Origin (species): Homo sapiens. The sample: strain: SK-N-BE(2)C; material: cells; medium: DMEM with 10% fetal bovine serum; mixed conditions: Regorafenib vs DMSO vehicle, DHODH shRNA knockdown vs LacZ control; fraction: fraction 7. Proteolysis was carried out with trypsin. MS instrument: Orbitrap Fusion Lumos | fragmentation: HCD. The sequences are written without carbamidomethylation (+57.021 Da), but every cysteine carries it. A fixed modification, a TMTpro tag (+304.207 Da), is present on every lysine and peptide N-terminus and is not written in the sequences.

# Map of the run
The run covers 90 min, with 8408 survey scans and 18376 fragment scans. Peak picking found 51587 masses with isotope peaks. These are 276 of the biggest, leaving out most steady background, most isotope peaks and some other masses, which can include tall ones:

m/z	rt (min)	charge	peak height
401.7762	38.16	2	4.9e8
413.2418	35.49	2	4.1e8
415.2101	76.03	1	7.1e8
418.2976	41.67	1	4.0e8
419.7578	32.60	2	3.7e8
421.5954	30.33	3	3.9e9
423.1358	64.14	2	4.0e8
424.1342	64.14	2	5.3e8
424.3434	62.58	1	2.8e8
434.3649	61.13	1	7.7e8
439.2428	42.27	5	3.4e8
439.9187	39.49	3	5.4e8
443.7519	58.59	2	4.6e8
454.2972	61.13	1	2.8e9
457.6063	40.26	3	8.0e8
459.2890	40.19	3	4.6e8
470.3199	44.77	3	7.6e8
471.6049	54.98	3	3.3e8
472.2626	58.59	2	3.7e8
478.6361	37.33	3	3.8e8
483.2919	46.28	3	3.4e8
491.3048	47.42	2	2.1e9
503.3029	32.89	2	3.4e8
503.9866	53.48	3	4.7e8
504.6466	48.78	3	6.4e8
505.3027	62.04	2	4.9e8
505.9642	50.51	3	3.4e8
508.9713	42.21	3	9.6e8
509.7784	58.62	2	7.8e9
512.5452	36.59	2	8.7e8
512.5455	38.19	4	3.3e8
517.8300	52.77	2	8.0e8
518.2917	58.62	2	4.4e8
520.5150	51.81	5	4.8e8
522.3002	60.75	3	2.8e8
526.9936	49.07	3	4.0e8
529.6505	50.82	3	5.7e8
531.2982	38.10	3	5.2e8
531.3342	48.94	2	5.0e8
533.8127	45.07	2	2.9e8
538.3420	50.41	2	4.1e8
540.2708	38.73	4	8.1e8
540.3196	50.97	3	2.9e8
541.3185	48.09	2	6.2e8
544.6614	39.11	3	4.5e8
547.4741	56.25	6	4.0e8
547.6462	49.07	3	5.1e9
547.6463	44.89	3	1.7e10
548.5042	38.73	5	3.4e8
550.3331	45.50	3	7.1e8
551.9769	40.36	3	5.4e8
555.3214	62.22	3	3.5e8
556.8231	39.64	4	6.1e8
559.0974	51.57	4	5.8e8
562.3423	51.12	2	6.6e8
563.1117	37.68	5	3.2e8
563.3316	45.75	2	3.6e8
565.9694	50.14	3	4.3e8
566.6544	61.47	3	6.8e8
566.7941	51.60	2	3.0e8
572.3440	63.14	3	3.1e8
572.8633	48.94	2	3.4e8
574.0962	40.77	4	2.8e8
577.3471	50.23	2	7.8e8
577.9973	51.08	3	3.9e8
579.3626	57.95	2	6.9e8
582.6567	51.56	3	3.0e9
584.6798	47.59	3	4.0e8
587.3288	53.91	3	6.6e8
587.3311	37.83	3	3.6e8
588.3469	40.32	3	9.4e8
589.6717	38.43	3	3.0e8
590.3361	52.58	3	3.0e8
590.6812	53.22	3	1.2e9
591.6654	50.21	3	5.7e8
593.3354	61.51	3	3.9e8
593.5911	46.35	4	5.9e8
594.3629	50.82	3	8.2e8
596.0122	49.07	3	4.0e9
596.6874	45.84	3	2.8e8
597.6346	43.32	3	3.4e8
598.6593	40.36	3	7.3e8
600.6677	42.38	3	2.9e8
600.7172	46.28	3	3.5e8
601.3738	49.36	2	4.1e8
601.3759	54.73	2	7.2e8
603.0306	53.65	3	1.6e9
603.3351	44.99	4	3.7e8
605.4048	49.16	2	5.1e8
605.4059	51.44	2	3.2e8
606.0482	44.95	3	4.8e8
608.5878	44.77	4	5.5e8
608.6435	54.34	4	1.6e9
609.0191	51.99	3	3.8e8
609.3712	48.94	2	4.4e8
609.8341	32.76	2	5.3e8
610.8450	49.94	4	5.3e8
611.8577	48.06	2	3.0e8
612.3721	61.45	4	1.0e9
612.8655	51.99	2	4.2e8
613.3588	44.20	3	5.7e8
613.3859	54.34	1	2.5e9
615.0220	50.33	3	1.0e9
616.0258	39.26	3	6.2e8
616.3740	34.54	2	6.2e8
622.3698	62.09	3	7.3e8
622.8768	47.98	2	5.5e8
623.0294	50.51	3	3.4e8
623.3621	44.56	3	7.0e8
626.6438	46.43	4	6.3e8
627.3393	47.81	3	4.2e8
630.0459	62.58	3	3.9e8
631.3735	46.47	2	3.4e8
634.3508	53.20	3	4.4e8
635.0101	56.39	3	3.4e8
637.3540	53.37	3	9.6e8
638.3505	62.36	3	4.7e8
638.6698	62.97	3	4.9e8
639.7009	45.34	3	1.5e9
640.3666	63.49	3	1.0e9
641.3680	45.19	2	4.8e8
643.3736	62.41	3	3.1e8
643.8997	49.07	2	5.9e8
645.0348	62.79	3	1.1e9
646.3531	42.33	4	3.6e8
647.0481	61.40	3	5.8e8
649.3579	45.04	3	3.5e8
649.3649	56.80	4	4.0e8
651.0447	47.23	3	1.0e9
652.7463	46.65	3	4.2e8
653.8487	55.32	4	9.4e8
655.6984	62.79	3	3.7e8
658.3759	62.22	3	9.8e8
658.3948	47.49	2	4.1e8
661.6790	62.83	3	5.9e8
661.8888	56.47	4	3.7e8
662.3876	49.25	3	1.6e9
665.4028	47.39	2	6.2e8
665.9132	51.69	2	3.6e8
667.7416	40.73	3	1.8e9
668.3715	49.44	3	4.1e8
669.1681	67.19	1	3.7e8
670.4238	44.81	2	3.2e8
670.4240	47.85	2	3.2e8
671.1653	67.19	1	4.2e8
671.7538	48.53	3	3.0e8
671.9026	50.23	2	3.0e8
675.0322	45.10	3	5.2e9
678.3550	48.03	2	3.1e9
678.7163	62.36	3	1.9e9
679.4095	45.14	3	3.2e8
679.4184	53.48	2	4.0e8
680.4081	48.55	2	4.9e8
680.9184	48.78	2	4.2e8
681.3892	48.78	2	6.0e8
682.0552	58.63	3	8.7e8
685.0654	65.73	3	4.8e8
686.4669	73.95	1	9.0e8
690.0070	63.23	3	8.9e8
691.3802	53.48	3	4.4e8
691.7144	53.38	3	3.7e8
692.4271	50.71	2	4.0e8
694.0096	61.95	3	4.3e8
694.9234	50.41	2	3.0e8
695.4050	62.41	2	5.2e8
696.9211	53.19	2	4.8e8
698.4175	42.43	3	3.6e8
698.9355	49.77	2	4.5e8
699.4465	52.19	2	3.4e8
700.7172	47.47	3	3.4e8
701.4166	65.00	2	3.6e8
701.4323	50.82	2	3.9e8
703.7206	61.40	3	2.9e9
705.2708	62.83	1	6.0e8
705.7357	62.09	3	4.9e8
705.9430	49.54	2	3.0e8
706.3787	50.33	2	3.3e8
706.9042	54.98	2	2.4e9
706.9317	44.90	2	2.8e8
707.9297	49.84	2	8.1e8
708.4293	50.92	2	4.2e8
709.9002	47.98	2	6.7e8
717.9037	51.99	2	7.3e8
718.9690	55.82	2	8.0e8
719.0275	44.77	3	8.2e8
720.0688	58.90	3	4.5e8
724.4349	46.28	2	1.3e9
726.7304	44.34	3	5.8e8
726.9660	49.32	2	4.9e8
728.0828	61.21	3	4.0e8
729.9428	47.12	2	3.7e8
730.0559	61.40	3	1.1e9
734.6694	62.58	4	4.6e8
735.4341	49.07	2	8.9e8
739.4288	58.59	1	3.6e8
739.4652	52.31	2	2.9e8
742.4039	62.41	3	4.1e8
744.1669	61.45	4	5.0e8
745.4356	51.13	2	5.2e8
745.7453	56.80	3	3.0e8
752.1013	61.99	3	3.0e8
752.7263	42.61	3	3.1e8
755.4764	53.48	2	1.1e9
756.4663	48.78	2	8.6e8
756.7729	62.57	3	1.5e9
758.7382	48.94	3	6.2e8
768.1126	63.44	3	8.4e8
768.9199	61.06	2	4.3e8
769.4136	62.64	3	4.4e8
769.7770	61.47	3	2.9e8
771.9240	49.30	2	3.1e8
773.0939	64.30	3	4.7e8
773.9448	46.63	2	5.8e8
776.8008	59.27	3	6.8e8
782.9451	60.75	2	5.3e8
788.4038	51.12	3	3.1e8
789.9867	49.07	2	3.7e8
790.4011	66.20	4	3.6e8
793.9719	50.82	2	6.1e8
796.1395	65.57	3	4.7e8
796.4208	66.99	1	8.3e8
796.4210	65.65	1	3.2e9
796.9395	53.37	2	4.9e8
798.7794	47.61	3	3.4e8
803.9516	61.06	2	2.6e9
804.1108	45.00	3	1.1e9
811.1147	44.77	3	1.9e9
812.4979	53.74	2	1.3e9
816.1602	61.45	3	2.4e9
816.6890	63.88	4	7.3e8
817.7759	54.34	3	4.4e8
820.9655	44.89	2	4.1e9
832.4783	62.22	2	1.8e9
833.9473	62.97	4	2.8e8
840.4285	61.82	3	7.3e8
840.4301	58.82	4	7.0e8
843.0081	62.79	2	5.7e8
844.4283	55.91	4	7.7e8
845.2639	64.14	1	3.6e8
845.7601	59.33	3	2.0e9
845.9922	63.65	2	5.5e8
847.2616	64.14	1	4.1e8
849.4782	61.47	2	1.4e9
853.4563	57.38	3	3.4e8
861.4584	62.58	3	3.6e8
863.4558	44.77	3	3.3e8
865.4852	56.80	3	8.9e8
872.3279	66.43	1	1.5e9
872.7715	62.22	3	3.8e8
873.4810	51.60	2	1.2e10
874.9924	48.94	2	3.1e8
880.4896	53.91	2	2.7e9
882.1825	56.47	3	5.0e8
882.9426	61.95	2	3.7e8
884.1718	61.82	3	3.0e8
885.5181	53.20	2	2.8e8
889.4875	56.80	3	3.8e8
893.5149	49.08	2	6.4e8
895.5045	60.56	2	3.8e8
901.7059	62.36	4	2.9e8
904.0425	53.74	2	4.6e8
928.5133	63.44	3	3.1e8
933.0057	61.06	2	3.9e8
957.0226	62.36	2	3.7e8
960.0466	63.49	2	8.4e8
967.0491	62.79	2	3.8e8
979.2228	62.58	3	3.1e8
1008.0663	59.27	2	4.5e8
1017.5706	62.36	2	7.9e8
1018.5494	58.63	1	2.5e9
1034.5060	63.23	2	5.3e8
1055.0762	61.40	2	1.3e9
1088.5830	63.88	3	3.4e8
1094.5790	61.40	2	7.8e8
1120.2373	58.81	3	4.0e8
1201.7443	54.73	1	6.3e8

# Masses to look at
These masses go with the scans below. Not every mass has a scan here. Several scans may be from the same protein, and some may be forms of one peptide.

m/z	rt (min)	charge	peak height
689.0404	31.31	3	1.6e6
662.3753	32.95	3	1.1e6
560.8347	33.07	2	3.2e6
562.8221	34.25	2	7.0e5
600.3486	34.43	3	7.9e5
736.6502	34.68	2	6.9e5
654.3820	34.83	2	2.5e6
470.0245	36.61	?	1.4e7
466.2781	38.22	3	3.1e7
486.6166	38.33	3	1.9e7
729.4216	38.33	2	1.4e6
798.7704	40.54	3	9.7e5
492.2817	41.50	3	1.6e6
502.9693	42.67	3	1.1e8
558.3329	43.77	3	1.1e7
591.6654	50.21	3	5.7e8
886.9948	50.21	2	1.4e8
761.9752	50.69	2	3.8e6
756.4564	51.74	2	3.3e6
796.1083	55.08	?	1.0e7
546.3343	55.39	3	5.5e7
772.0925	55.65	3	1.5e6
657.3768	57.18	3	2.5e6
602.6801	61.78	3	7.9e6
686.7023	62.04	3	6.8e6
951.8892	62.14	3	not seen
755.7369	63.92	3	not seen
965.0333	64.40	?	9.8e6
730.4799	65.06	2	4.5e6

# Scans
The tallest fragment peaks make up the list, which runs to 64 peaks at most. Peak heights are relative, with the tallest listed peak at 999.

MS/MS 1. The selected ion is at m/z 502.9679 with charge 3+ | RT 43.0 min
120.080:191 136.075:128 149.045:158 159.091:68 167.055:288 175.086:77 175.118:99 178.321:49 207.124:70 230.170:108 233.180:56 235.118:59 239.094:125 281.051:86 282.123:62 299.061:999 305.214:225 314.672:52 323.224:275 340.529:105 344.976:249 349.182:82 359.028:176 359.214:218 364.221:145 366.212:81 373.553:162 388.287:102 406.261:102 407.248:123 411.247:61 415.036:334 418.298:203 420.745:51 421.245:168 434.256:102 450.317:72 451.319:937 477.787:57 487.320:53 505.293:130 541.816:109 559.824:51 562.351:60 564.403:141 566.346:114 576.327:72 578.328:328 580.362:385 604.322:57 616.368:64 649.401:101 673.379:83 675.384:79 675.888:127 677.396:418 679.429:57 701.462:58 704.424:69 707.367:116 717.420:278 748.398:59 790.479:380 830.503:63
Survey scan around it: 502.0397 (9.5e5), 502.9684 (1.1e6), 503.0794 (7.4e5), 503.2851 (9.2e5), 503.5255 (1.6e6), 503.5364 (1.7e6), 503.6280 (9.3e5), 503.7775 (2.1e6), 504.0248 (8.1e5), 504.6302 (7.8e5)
Assignments: 305.214 cleaved tag | 359.214 y3^2+ | 418.298 b1 | 451.319 y1 | 562.351 y2-H2O | 578.328 b2 | 580.362 y2 | 649.401 a3 | 677.396 b3 | 717.420 y3 | 790.479 b4 | 830.503 y4
Leading candidate: LCVLHEK - 99%
Source protein: Albumin (ALB, P02769, Bos taurus), a common contaminant

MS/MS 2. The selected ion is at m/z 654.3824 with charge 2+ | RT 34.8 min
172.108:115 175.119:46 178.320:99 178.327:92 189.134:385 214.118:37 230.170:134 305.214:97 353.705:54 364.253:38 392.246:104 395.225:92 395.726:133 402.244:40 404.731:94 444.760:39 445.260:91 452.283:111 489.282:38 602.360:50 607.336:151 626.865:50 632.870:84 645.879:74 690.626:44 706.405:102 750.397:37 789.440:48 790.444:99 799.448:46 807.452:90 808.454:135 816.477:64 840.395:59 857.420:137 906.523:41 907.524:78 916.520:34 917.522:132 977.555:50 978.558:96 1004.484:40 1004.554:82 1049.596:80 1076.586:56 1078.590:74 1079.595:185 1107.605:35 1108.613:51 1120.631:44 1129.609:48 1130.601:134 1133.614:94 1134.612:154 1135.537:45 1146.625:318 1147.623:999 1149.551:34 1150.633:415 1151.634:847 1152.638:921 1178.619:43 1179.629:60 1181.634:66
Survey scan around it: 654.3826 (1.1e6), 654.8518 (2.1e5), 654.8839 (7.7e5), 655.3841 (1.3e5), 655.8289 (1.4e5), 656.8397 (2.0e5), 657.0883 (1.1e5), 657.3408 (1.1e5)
Assignments: 172.108 y1-NH3 | 189.134 y1 | 305.214 cleaved tag | 364.253 a1 | 392.246 b1 | 402.244 y4 | 602.360 y6 | 607.336 b3 | 706.405 b4 | 789.440 b5-H2O | 807.452 b5 | 906.523 b6 | 916.520 y9 | 977.555 b7
Leading candidate: STNVTVAAAR(me) - 90%
Source protein: DBIRD complex subunit ZNF326 (ZNF326, Q5BKZ1)

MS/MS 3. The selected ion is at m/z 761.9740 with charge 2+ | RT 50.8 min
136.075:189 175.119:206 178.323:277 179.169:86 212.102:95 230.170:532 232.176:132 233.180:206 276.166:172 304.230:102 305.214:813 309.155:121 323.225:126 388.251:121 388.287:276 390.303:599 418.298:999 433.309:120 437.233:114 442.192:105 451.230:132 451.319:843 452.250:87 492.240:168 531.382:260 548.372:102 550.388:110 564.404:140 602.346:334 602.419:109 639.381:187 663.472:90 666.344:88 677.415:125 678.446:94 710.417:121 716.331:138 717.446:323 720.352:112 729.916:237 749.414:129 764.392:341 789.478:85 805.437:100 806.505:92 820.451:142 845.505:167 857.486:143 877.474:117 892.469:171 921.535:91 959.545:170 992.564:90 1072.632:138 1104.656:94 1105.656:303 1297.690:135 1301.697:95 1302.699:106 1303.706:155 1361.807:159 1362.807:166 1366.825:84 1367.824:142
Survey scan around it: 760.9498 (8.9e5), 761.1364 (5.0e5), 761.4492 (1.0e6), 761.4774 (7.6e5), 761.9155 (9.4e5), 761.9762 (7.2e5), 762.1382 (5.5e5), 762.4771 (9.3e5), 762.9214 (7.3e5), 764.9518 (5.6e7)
Assignments: 305.214 cleaved tag | 390.303 a1 | 418.298 b1 | 433.309 y1-H2O | 451.319 y1 | 531.382 b2 | 564.404 y2 | 602.419 b3 | 678.446 y3 | 717.446 b4 | 789.478 y4-NH3 | 806.505 y4 | 845.505 b5 | 921.535 y5 | 959.545 b6 | 992.564 y6 | 1072.632 b7 | 1105.656 y7
Leading candidate: LLADQNLK - 99%
Source protein: Ribosomal RNA processing protein 1 homolog B (RRP1B, Q14684)

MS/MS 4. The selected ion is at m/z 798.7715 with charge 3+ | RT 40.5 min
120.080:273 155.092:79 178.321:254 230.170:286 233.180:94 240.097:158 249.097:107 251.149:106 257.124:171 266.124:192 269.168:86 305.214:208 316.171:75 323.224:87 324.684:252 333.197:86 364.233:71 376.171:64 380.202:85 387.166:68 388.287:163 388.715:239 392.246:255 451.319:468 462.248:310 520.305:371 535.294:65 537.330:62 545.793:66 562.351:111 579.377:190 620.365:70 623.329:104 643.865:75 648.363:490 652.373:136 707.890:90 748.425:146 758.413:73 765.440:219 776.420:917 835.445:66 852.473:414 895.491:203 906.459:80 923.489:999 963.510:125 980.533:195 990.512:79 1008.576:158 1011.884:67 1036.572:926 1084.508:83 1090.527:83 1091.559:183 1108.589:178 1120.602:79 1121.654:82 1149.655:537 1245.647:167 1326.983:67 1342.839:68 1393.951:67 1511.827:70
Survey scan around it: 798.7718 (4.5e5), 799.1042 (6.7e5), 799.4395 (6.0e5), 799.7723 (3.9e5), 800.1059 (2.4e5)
Assignments: 120.080 Imm-F | 251.149 internal IH | 257.124 internal QQ | 266.124 internal HQ | 305.214 cleaved tag | 364.233 internal LIH | 392.246 b1 | 451.319 y1 | 520.305 b2 | 545.793 y7-H2O^2+ | 562.351 y2-NH3 | 579.377 y2 | 620.365 a3 | 623.329 y8^2+ | 643.865 b8^2+ | 648.363 b3 | 707.890 b9^2+ | 748.425 a4 | 758.413 b4-H2O | 765.440 y4 | 776.420 b4 | 835.445 y5-NH3 | 852.473 y5 | 895.491 a5 | 906.459 b5-NH3 | 923.489 b5 | 963.510 y6-NH3 | 980.533 y6 | 1008.576 a6 | 1036.572 b6 | 1091.559 y7-NH3 | 1108.589 y7 | 1121.654 a7 | 1149.655 b7 | 1245.647 y8
Leading candidate: SQQQFLIHQQSGEQK - 99%
Source protein: Ankyrin repeat domain-containing protein 50 (ANKRD50, Q9ULJ7)

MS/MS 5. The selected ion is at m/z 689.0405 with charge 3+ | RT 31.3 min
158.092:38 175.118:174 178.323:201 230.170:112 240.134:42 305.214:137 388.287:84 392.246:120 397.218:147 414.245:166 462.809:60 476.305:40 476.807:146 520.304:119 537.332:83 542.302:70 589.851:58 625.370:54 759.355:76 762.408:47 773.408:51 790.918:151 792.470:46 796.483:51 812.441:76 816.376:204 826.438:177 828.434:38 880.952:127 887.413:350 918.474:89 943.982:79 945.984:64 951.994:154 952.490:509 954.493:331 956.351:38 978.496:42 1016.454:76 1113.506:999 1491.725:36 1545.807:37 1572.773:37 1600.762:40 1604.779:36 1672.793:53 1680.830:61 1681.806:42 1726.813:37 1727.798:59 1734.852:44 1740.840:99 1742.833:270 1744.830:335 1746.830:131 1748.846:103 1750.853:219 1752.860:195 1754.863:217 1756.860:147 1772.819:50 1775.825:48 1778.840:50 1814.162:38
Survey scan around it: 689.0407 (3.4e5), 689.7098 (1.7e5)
Assignments: 158.092 y1-NH3 | 175.118 y1 | 240.134 internal APA | 305.214 cleaved tag | 392.246 b1 | 397.218 y4-NH3 | 414.245 y4 | 476.807 b3^2+ | 520.304 b2 | 542.302 y6 | 589.851 b5^2+ | 625.370 b6^2+ | 759.355 y8 | 762.408 b9^2+ | 773.408 y13^2+ | 790.918 b10^2+ | 816.376 y9 | 826.438 b11^2+ | 828.434 y14-H2O^2+ | 887.413 y10 | 1016.454 y11 | 1113.506 y12 | 1545.807 y13
Leading candidate: SQKPEAGGCGAPAAR - 99%
Source protein: TBC1 domain family member 4 (TBC1D4, O60343)

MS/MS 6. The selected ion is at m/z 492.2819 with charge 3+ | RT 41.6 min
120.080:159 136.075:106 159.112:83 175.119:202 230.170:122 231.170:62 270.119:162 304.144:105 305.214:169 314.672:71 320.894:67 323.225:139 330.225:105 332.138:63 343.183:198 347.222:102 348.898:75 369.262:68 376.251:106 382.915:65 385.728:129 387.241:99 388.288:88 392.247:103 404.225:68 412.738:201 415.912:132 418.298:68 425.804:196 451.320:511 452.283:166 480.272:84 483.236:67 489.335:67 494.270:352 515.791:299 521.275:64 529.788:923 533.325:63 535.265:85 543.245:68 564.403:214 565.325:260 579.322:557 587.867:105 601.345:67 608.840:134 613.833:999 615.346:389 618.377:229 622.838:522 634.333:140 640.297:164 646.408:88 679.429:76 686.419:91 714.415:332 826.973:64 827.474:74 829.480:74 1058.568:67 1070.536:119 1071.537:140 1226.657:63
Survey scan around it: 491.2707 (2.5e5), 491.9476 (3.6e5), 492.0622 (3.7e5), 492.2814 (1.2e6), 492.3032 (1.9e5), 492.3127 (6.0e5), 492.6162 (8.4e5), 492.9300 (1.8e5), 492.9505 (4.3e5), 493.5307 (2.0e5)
Assignments: 136.075 Imm-Y | 231.170 y2 | 305.214 cleaved tag | 404.225 b4-NH3^2+ | 412.738 b4^2+ | 494.270 b5^2+ | 521.275 b6-NH3^2+ | 529.788 b6^2+ | 579.322 b7^2+ | 613.833 b8-H2O^2+ | 622.838 b8^2+ | 1058.568 b6 | 1226.657 b8-H2O
Leading candidate: RHPEYAVSVL - 98%
Source protein: Albumin (ALB, P02769, Bos taurus), a common contaminant

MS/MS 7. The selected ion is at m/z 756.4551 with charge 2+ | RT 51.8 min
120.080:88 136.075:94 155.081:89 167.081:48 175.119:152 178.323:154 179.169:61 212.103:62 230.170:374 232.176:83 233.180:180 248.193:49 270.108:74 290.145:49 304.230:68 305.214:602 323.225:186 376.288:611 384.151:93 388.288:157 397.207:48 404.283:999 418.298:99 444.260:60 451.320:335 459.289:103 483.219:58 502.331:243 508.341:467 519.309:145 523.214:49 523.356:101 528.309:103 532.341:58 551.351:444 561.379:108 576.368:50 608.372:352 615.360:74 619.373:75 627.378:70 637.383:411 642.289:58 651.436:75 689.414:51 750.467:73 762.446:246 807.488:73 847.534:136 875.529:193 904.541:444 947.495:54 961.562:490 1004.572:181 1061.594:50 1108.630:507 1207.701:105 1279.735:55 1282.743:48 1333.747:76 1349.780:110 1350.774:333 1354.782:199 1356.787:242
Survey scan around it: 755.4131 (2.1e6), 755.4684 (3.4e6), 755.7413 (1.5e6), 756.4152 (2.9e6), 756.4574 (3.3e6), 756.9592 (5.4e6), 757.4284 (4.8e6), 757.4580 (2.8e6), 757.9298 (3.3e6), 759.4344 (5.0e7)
Assignments: 120.080 Imm-F | 155.081 internal GP | 212.103 internal GPG | 305.214 cleaved tag | 376.288 a1 | 397.207 internal PGIE | 404.283 b1 | 444.260 y6-NH3^2+ | 451.320 y1 | 508.341 y2 | 523.356 a2 | 551.351 b2 | 608.372 b3 | 619.373 y3-H2O | 637.383 y3 | 750.467 y4 | 762.446 b5 | 807.488 y5 | 847.534 a6 | 875.529 b6 | 904.541 y6 | 961.562 y7 | 1004.572 b7 | 1061.594 b8 | 1108.630 y8
Leading candidate: VFGPGIEGK - 99%
Source protein: Filamin-B (FLNB, O75369)

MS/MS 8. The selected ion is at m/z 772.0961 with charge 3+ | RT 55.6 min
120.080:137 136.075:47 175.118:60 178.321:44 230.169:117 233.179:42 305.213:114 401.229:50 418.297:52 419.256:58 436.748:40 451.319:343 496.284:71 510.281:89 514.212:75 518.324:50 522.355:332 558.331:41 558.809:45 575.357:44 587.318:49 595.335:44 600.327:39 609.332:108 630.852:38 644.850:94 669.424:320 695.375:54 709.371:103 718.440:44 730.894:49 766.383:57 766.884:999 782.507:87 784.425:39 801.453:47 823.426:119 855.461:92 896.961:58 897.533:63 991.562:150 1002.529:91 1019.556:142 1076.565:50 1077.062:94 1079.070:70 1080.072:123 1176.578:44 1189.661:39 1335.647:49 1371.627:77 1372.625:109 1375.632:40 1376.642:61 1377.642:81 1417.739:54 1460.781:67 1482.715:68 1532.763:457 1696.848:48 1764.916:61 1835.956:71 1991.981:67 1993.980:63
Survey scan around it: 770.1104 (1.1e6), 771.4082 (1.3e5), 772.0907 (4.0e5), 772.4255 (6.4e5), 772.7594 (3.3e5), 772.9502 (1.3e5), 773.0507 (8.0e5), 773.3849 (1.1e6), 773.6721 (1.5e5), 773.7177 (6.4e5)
Assignments: 120.080 Imm-F | 305.213 cleaved tag | 401.229 b4^2+ | 419.256 b1 | 436.748 b5^2+ | 451.319 y1 | 510.281 b6^2+ | 514.212 internal PTAED | 522.355 y2 | 558.331 b2-NH3 | 558.809 b7^2+ | 575.357 b2 | 600.327 b8-H2O^2+ | 609.332 b8^2+ | 644.850 b9^2+ | 669.424 y3 | 709.371 b10^2+ | 766.884 b11^2+ | 782.507 y4 | 784.425 b4-NH3 | 801.453 b4 | 823.426 b12^2+ | 855.461 b5-NH3 | 896.961 b13^2+ | 897.533 y5 | 991.562 a6 | 1002.529 b6-NH3 | 1019.556 b6 | 1417.739 b10 | 1532.763 b11
Leading candidate: NRPEAFPTAEDIFAK - 99%
Source protein: Mediator of RNA polymerase II transcription subunit 12 (MED12, Q93074)

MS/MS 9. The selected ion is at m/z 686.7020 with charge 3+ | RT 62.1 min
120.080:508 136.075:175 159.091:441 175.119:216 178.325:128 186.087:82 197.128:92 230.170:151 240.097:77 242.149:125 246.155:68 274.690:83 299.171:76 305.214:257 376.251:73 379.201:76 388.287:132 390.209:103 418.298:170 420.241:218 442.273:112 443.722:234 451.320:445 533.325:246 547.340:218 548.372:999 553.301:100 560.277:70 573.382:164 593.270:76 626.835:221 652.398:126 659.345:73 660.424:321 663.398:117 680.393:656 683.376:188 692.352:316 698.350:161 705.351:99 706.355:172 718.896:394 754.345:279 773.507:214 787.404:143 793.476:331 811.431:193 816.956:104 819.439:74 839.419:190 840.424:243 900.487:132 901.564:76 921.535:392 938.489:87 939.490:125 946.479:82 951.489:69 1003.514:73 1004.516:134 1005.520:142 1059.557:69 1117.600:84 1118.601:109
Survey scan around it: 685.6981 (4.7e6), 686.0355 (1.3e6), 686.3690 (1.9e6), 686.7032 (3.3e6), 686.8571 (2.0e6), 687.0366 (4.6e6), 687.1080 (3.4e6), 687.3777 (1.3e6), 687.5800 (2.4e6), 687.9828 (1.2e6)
Assignments: 120.080 Imm-F | 159.091 Imm-W | 242.149 internal IQ | 274.690 y2^2+ | 305.214 cleaved tag | 420.241 b1 | 451.320 y1 | 533.325 b2 | 548.372 y2 | 560.277 y6-H2O^2+ | 652.398 a3 | 663.398 y3 | 680.393 b3 | 793.476 b4 | 921.535 b5 | 951.489 y5
Leading candidate: DLFIQWCQDPK - 99%
Source protein: Cleavage and polyadenylation specificity factor subunit 2 (CPSF2, Q9P2I0)
Probable co-eluting peptide: LEILQQQLQVANEAR [z=3] - 175.119 y1 | 246.155 y2 | 547.340 b2 | 659.345 y6 | 660.424 b3 | 773.507 b4 | 787.404 y7 | 900.487 y8 | 901.564 b5

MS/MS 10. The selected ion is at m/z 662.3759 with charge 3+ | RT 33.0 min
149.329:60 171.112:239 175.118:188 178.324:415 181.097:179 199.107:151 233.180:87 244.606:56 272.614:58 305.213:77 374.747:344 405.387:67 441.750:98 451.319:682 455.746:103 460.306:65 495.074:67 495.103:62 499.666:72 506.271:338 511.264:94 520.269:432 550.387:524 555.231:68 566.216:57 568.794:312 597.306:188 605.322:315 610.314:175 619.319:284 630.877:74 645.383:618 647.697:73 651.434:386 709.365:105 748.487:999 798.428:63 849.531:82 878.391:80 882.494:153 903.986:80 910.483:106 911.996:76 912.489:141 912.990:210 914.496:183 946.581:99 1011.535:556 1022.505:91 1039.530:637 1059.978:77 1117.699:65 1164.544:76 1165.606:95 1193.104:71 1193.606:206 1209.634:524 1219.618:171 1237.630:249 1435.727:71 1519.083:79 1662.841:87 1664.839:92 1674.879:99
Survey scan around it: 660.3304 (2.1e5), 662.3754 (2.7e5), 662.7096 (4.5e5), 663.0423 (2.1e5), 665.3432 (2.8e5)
Assignments: 171.112 internal PT-CO | 181.097 internal PT-H2O | 199.107 internal PT | 305.213 cleaved tag | 374.747 y4^2+ | 451.319 y1 | 455.746 b6^2+ | 511.264 b7-H2O^2+ | 520.269 b7^2+ | 550.387 y2 | 568.794 b8^2+ | 610.314 b9-H2O^2+ | 619.319 b9^2+ | 651.434 y3 | 709.365 b11-H2O^2+ | 748.487 y4 | 849.531 y5 | 882.494 a6 | 910.483 b6 | 946.581 y6 | 1011.535 a7 | 1022.505 b7-NH3 | 1039.530 b7 | 1209.634 a9 | 1219.618 b9-H2O | 1237.630 b9 | 1435.727 b11
Leading candidate: RSSTSSEPTPTVK - 99%
Source protein: Cytospin-A (SPECC1L, Q69YQ0)

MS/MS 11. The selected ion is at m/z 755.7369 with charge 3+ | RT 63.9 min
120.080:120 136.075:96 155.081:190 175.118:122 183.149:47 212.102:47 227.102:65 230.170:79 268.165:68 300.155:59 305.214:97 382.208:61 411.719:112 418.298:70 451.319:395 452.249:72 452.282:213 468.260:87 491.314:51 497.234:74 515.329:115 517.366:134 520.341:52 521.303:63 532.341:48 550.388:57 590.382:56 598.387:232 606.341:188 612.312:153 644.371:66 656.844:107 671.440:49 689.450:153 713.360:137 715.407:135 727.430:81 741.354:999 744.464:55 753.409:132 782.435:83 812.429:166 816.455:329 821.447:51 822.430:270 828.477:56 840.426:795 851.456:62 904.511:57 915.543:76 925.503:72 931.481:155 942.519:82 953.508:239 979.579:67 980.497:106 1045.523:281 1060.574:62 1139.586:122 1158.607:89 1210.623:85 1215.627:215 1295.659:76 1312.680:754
Assignments: 120.080 Imm-F | 155.081 internal PG | 175.118 y1 | 268.165 internal IPG | 305.214 cleaved tag | 382.208 internal PGLN | 452.282 b1 | 497.234 internal PGLND | 515.329 y4 | 612.312 b2 | 644.371 y5 | 656.844 y12^2+ | 713.360 a3 | 715.407 y6 | 741.354 b3 | 812.429 a4 | 816.455 y7 | 840.426 b4 | 931.481 y8 | 953.508 b5 | 1045.523 y9 | 1158.607 y10 | 1215.627 y11 | 1295.659 y12-NH3 | 1312.680 y12
Leading candidate: FCEVIPGLNDTAENLLR - 90%
Source protein: Inositol-3-phosphate synthase 1 (ISYNA1, Q9NPH2)

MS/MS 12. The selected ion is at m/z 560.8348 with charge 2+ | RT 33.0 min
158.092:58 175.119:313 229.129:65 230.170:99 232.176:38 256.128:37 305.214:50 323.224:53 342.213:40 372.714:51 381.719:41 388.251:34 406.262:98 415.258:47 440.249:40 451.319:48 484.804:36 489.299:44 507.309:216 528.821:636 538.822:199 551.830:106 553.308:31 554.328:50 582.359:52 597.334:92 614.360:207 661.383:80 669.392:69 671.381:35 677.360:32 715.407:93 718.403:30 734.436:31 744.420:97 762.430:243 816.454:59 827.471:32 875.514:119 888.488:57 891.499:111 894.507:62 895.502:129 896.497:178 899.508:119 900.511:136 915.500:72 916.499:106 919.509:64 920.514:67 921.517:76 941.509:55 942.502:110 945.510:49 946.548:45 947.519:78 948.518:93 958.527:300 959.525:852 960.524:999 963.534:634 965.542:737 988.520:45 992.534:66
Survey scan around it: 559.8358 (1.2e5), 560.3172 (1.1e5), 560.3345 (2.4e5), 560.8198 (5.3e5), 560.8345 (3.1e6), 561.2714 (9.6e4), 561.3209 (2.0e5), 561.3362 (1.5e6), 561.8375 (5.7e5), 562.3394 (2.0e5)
Assignments: 158.092 y1-NH3 | 175.119 y1 | 229.129 y2-NH3 | 256.128 internal TPG | 305.214 cleaved tag | 342.213 y3-NH3 | 406.262 b1 | 440.249 internal PGTLA | 489.299 b2-H2O | 507.309 b2 | 551.830 prec-H2O^2+ | 597.334 y6-NH3 | 614.360 y6 | 661.383 b4 | 715.407 y7 | 734.436 a5 | 744.420 b5-H2O | 762.430 b5 | 875.514 b6 | 946.548 b7
Leading candidate: TTPGTLAR - 99%
Source protein: Cleavage and polyadenylation specificity factor subunit 2 (CPSF2, Q9P2I0)

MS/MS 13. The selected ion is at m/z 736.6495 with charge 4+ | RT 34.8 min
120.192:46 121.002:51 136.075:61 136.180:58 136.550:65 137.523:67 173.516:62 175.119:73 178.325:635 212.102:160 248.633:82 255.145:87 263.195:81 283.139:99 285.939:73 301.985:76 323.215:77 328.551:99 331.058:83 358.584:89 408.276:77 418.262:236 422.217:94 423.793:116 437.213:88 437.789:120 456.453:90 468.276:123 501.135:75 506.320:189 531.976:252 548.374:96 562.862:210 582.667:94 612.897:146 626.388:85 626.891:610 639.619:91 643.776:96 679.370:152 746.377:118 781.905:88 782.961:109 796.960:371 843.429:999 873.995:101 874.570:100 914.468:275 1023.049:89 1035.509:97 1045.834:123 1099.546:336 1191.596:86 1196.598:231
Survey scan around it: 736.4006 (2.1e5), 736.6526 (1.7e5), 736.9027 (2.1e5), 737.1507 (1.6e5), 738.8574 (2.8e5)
Assignments: 175.119 y1 | 212.102 internal NP | 283.139 internal PGGA | 418.262 b5^3+ | 422.217 y7^2+ | 437.213 internal PGPGGA | 437.789 b2^2+ | 506.320 b3^2+ | 562.862 b4^2+ | 626.891 b5^2+ | 746.377 y6 | 796.960 b8^2+ | 843.429 y7 | 873.995 b10^2+ | 874.570 b2 | 914.468 y8 | 1099.546 y11 | 1196.598 y12
Leading candidate: KHHLQPENPGPGGAAPSLEQNR picked at isotope +1 - 99%
Source protein: Ribosomal RNA processing protein 1 homolog B (RRP1B, Q14684)

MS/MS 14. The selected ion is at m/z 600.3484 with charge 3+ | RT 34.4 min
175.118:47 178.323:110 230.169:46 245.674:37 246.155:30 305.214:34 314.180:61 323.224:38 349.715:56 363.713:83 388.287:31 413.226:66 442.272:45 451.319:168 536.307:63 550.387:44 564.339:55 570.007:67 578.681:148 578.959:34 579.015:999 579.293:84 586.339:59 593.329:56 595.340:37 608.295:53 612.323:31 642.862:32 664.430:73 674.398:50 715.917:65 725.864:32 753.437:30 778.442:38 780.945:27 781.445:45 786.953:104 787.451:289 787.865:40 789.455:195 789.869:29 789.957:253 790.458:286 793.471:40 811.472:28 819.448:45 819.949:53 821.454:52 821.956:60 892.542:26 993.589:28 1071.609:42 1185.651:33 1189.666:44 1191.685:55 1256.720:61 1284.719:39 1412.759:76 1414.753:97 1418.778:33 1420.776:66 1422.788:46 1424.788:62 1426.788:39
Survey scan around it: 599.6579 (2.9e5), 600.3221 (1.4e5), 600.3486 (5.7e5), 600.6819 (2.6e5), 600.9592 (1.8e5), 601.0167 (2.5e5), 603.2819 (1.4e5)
Assignments: 305.214 cleaved tag | 451.319 y1 | 550.387 y2 | 579.015 prec-CH4SO^3+ | 664.430 y3 | 674.398 y9^2+ | 793.471 y4 | 892.542 y5 | 993.589 y6 | 1071.609 b7-CH4SO | 1185.651 b8-CH4SO | 1191.685 y8 | 1284.719 b9-CH4SO
Leading candidate: M(ox)RPTTVENVK - 90%
Source protein: Bifunctional 3'-5' exonuclease/ATP-dependent helicase WRN (WRN, Q14191)

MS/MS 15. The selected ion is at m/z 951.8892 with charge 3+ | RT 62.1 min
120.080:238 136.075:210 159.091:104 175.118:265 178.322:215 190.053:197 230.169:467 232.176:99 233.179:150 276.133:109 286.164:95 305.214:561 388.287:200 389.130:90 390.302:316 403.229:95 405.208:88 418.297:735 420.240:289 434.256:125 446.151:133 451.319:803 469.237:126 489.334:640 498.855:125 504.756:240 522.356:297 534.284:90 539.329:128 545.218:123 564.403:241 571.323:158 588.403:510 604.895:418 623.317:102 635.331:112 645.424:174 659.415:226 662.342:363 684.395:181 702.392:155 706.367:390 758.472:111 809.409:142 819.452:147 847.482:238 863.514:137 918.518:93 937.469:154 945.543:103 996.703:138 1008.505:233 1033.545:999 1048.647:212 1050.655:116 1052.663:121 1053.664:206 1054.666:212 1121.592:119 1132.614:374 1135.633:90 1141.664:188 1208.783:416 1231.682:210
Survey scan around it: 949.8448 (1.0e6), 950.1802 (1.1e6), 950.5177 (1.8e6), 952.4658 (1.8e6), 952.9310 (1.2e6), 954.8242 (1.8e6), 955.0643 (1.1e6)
Assignments: 159.091 Imm-W | 305.214 cleaved tag | 389.130 internal SDAD | 390.302 a1 | 418.297 b1 | 451.319 y1 | 489.334 b2 | 498.855 y3^2+ | 564.403 y2 | 588.403 b3 | 604.895 y5^2+ | 645.424 b4 | 758.472 internal PDKL | 847.482 b6 | 918.518 b7 | 996.703 y3 | 1033.545 b8 | 1132.614 b9 | 1208.783 y5 | 1231.682 b10
Leading candidate: IAVGSDADVVIWDPDKLK - 99%
Source protein: Dihydropyrimidinase-related protein 1 (CRMP1, Q14194)

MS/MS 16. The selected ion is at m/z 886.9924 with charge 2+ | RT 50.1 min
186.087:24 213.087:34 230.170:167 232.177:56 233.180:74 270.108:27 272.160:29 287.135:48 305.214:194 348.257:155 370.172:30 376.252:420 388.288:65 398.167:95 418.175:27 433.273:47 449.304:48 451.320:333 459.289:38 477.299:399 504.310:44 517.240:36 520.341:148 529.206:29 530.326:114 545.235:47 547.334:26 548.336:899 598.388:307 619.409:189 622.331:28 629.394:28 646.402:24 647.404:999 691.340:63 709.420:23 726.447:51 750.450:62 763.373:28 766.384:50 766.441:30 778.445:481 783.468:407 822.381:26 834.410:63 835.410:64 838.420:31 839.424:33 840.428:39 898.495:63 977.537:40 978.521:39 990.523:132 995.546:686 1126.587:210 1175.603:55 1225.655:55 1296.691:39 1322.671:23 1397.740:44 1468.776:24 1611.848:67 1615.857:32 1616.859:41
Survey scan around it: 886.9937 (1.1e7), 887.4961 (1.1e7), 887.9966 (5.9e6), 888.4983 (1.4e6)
Assignments: 186.087 internal GQ | 213.087 internal PD | 270.108 internal PDG | 272.160 internal TAV | 305.214 cleaved tag | 348.257 a1 | 376.252 b1 | 398.167 internal PDGQ | 449.304 a2 | 451.320 y1 | 459.289 b2-H2O | 477.299 b2 | 520.341 a3 | 530.326 b3-H2O | 545.235 internal PDGQF | 548.336 b3 | 598.388 y2 | 619.409 a4 | 629.394 b4-H2O | 647.404 b4 | 709.420 y3-NH3 | 726.447 y3 | 750.450 a5 | 766.441 y4-NH3 | 778.445 b5 | 783.468 y4 | 898.495 y5 | 977.537 y6-H2O | 978.521 y6-NH3 | 990.523 b7 | 995.546 y6 | 1126.587 y7 | 1175.603 b9 | 1225.655 y8 | 1296.691 y9 | 1322.671 b10 | 1397.740 y10
Leading candidate: ATAVMPDGQFK - 99%
Source protein: Peroxiredoxin-1 (PRDX1, Q06830)

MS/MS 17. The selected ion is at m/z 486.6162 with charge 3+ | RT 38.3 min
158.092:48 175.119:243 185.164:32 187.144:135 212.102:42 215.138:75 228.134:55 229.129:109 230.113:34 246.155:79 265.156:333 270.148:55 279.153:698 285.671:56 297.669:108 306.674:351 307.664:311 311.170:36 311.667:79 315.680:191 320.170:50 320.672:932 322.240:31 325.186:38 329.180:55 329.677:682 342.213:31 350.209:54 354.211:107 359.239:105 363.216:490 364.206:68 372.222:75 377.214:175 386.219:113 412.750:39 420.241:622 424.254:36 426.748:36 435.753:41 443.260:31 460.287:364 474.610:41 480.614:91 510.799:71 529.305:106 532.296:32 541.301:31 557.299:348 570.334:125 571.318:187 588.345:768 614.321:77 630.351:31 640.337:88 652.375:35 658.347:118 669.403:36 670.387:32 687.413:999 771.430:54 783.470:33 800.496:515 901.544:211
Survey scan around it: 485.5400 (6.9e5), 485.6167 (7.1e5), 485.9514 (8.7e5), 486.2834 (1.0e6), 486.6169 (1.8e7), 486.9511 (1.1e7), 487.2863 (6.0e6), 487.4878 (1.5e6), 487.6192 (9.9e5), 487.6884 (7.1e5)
Assignments: 158.092 y1-NH3 | 175.119 y1 | 187.144 internal TL-CO | 212.102 internal QT-H2O | 215.138 internal TL | 228.134 internal VQ | 229.129 y2-NH3 | 230.113 internal QT | 246.155 y2 | 270.148 b2-H2O^2+ | 279.153 b2^2+ | 285.671 y5-H2O^2+ | 311.170 internal VQT-H2O | 320.672 b3-H2O^2+ | 329.180 internal VQT | 329.677 b3^2+ | 342.213 y3-NH3 | 359.239 y3 | 377.214 b4-H2O^2+ | 386.219 b4^2+ | 420.241 b1 | 426.748 b5-H2O^2+ | 435.753 b5^2+ | 443.260 y4-NH3 | 460.287 y4 | 480.614 prec-H2O^3+ | 510.799 y9-H2O^2+ | 529.305 a2 | 541.301 b7-H2O^2+ | 557.299 b2 | 570.334 y5-H2O | 571.318 y5-NH3 | 588.345 y5 | 630.351 a3 | 640.337 b3-H2O | 658.347 b3 | 669.403 y6-H2O | 670.387 y6-NH3 | 687.413 y6 | 771.430 b4 | 783.470 y7-NH3 | 800.496 y7 | 901.544 y8
Leading candidate: DHTLVQTIAR - 99%
Source protein: Ribosomal RNA processing protein 1 homolog B (RRP1B, Q14684)

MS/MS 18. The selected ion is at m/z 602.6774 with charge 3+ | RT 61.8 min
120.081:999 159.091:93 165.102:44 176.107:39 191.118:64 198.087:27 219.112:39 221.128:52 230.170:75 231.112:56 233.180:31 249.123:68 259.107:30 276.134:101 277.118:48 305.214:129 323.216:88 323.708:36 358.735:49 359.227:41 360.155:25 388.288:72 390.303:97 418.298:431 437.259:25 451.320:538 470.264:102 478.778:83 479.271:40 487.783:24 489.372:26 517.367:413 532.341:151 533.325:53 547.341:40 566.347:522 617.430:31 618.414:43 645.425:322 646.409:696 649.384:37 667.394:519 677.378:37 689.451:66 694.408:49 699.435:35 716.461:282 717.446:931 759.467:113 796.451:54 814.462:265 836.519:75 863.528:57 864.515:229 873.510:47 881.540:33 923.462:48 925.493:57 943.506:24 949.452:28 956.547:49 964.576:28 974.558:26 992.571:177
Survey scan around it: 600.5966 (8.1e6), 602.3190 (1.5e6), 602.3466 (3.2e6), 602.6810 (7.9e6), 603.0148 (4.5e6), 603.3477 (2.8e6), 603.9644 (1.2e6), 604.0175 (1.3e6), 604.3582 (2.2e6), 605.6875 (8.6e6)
Assignments: 120.081 Imm-F | 191.118 internal AF-CO | 219.112 internal AF | 221.128 internal FT-CO | 231.112 internal FT-H2O | 249.123 internal FT | 276.134 internal FQ | 305.214 cleaved tag | 390.303 a1 | 418.298 b1 | 451.320 y1 | 489.372 a2 | 517.367 b2 | 566.347 y2 | 618.414 a3 | 646.409 b3 | 649.384 y3-H2O | 667.394 y3 | 689.451 a4 | 699.435 b4-H2O | 717.446 b4 | 796.451 y4-H2O | 814.462 y4 | 836.519 a5 | 864.515 b5 | 925.493 y5-NH3 | 964.576 a6 | 974.558 b6-H2O | 992.571 b6
Leading candidate: LVQ(deam)AFQFTDK - 70%; else LVQAFQ(deam)FTDK - 25%
Same sequence; the site is what is uncertain.
Source protein: Peroxiredoxin-1 (PRDX1, Q06830)

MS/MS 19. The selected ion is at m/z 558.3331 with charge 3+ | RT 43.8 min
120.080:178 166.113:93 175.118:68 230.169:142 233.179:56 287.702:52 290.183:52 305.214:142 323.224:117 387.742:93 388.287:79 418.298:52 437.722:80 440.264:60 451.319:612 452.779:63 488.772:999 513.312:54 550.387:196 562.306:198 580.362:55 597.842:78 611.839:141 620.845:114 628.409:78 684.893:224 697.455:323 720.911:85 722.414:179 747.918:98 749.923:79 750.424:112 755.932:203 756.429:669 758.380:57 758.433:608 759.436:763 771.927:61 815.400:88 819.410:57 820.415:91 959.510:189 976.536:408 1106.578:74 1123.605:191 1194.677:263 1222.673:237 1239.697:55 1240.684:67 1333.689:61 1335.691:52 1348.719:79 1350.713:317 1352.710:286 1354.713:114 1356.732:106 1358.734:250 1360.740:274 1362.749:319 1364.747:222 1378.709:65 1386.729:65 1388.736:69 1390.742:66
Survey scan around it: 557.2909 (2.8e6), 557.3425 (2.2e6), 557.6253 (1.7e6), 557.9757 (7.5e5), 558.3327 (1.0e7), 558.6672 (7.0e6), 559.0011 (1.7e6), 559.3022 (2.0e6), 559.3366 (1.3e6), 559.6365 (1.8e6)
Assignments: 120.080 Imm-F | 287.702 b2^2+ | 305.214 cleaved tag | 323.224 b3^2+ | 387.742 b4^2+ | 418.298 b1 | 451.319 y1 | 488.772 b6^2+ | 550.387 y2 | 562.306 b7^2+ | 611.839 b8^2+ | 628.409 b3-NH3 | 697.455 y3 | 959.510 b6-NH3 | 976.536 b6 | 1106.578 b7-NH3 | 1123.605 b7 | 1194.677 a8 | 1222.673 b8
Leading candidate: LRAESDFVK - 99%
Source protein: Ribosomal RNA processing protein 1 homolog B (RRP1B, Q14684)

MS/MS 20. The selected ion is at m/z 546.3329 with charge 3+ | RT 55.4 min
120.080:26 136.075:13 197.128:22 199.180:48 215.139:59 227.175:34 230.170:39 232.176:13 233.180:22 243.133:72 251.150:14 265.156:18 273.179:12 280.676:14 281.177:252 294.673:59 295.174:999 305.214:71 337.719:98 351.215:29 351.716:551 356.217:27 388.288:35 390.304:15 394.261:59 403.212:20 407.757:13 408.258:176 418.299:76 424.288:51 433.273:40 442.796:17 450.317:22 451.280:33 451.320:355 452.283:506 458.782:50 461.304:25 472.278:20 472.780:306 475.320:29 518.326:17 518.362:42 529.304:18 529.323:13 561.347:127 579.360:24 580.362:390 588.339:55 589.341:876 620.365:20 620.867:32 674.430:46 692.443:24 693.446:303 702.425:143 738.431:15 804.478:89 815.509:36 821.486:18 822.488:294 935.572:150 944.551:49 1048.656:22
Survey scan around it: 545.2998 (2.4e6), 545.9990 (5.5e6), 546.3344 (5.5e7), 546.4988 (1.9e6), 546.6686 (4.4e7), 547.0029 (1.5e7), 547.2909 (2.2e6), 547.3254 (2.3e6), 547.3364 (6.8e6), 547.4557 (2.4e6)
Assignments: 120.080 Imm-F | 199.180 internal LL-CO | 215.139 internal LE-CO | 227.175 internal LL | 243.133 internal LE | 251.150 internal HL | 295.174 b2^2+ | 305.214 cleaved tag | 351.716 b3^2+ | 356.217 internal LLE | 408.258 b4^2+ | 424.288 a1 | 451.320 y1 | 452.283 b1 | 472.780 b5^2+ | 529.323 b6^2+ | 561.347 a2 | 580.362 y2 | 589.341 b2 | 674.430 a3 | 693.446 y3 | 702.425 b3 | 804.478 y4-H2O | 815.509 b4 | 822.488 y4 | 935.572 y5 | 944.551 b5 | 1048.656 y6
Leading candidate: FHLLELEK - 99%
Source protein: Putative homeobox protein Meis3-like 1 (MEIS3P1, A6NDR6) (or a close relative)

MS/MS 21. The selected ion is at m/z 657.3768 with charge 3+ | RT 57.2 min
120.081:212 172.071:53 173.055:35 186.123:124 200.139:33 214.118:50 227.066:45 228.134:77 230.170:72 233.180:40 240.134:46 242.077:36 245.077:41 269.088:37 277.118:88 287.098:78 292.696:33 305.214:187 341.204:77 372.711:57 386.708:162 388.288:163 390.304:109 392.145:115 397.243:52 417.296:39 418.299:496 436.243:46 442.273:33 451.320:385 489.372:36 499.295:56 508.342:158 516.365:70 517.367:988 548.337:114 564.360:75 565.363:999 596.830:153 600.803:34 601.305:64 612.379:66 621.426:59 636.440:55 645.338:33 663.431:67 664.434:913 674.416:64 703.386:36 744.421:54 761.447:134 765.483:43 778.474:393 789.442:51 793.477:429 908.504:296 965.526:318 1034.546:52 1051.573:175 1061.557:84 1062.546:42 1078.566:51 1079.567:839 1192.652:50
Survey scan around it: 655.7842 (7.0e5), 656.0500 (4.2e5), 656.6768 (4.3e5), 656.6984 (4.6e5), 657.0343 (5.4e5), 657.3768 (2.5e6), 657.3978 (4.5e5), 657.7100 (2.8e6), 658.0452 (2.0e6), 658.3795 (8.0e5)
Assignments: 120.081 Imm-F | 172.071 internal GN | 173.055 internal DG | 186.123 internal NV-CO | 200.139 internal NI-CO | 214.118 internal NV | 227.066 internal ED-H2O | 228.134 internal NI | 245.077 internal ED | 277.118 internal FE | 287.098 internal DGN | 305.214 cleaved tag | 390.304 a1 | 392.145 internal FED | 418.299 b1 | 451.320 y1 | 489.372 a2 | 517.367 b2 | 548.337 y2-NH3 | 565.363 y2 | 636.440 a3 | 645.338 y9-NH3^2+ | 664.434 b3 | 761.447 y4-NH3 | 765.483 a4 | 778.474 y4 | 793.477 b4 | 908.504 b5 | 965.526 b6 | 1051.573 a7 | 1061.557 b7-H2O | 1062.546 b7-NH3 | 1079.567 b7 | 1192.652 b8
Leading candidate: IVFEDGNINVNK - 99%
Source protein: Dihydropyrimidinase-related protein 1 (CRMP1, Q14194)

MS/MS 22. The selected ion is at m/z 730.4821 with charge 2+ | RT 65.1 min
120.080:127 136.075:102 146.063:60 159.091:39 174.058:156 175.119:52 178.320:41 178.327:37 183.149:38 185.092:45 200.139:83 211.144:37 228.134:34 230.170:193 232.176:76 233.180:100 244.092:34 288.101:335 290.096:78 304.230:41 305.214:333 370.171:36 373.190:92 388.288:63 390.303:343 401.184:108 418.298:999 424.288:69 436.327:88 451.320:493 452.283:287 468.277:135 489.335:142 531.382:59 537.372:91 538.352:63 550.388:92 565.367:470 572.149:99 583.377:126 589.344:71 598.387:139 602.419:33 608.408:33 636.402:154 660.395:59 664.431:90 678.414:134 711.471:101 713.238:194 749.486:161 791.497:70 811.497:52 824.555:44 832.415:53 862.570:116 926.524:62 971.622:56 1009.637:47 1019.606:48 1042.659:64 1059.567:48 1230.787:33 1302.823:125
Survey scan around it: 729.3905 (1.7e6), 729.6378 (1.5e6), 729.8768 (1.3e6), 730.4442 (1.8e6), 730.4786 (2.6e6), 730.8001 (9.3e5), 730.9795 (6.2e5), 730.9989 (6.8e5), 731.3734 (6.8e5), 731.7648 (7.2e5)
Assignments: 120.080 Imm-F | 305.214 cleaved tag | 390.303 a1 | 418.298 b1 | 451.320 y1 | 489.335 b2 | 598.387 y2 | 608.408 a3 | 636.402 b3 | 711.471 y3 | 749.486 b4 | 824.555 y4 | 862.570 b5 | 971.622 y5 | 1009.637 b6 | 1042.659 y6
Leading candidate: LAFLLFK - 99%
Source protein: Large ribosomal subunit protein mL38 (MRPL38, Q96DV4)

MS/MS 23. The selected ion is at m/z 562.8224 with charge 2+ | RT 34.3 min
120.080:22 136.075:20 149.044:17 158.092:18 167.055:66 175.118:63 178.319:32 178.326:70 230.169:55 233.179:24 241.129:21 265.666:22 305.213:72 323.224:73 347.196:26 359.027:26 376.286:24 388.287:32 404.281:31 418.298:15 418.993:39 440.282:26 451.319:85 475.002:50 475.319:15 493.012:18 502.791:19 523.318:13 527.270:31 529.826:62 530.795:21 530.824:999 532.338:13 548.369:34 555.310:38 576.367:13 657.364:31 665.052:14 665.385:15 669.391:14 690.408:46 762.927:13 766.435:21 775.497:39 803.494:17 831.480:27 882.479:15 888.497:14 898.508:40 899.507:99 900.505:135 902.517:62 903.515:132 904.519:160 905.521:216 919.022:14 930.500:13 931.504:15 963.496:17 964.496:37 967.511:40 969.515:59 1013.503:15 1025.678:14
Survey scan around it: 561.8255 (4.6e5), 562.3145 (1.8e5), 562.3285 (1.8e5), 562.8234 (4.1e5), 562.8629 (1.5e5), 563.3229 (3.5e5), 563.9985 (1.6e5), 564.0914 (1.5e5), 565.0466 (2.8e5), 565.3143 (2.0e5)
Assignments: 158.092 y1-NH3 | 175.118 y1 | 305.213 cleaved tag | 376.286 a1 | 404.281 b1 | 475.319 b2 | 530.824 prec-CH4SO^2+ | 548.369 a3 | 576.367 b3 | 657.364 y6-CH4SO | 690.408 b4 | 775.497 a5 | 803.494 b5
Leading candidate: VATNIM(ox)R - 90%
Source protein: Putative homeobox protein Meis3-like 1 (MEIS3P1, A6NDR6) (or a close relative)

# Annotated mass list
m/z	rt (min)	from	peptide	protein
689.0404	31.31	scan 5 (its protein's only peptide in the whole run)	SQKPEAGGCGAPAAR	TBC1D4 (rests on one peptide)
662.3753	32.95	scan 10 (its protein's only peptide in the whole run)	RSSTSSEPTPTVK	SPECC1L (rests on one peptide)
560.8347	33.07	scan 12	TTPGTLAR	CPSF2
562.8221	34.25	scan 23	VATNIM(ox)R	MEIS3P1 (or a close relative)
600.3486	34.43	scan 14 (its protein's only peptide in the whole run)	M(ox)RPTTVENVK	WRN (rests on one peptide)
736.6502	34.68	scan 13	KHHLQPENPGPGGAAPSLEQNR picked at isotope +1	RRP1B
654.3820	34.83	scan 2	STNVTVAAAR(me)	ZNF326
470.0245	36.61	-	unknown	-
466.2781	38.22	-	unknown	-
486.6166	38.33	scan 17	DHTLVQTIAR	RRP1B
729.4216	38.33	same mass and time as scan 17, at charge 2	DHTLVQTIAR	RRP1B
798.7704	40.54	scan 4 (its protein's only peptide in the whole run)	SQQQFLIHQQSGEQK	ANKRD50 (rests on one peptide)
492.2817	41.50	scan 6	RHPEYAVSVL	ALB of Bos taurus, a contaminant
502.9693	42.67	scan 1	LCVLHEK	ALB of Bos taurus, a contaminant
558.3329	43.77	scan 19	LRAESDFVK	RRP1B
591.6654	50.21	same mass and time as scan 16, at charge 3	ATAVMPDGQFK	PRDX1
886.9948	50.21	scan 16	ATAVMPDGQFK	PRDX1
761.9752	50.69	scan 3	LLADQNLK	RRP1B
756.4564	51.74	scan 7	VFGPGIEGK	FLNB
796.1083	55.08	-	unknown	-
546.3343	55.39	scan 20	FHLLELEK	MEIS3P1 (or a close relative)
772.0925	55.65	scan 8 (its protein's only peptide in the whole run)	NRPEAFPTAEDIFAK	MED12 (rests on one peptide)
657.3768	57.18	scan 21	IVFEDGNINVNK	CRMP1
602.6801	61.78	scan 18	LVQ(deam)AFQFTDK (site uncertain)	PRDX1
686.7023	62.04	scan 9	DLFIQWCQDPK	CPSF2
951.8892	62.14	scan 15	IAVGSDADVVIWDPDKLK	CRMP1
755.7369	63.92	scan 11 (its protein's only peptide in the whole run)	FCEVIPGLNDTAENLLR	ISYNA1 (rests on one peptide)
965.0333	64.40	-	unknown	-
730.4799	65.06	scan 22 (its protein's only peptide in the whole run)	LAFLLFK	MRPL38 (rests on one peptide)

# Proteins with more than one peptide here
- Scans 1 and 6: 2 peptides of Albumin (ALB, P02769, Bos taurus), a common contaminant. These scans cover residues 360-369 and 483-489 of its 607 residues.
- Scans 3, 13, 17 and 19: 4 peptides of Ribosomal RNA processing protein 1 homolog B (RRP1B, Q14684). These scans cover residues 184-191, 205-214, 406-427 and 636-644 of its 758 residues.
- Scans 9 and 12: 2 peptides of Cleavage and polyadenylation specificity factor subunit 2 (CPSF2, Q9P2I0). These scans cover residues 340-350 and 359-366 of its 782 residues.
- Scans 15 and 21: 2 peptides of Dihydropyrimidinase-related protein 1 (CRMP1, Q14194). These scans cover residues 401-418 and 452-463 of its 572 residues.
- Scans 16 and 18: 2 peptides of Peroxiredoxin-1 (PRDX1, Q06830). These scans cover residues 17-27 and 159-168 of its 199 residues.
- Scans 20 and 23: 2 peptides of Putative homeobox protein Meis3-like 1 (MEIS3P1, A6NDR6). These scans cover residues 58-65 and 171-177 of its 274 residues. Each could also come from a close relative.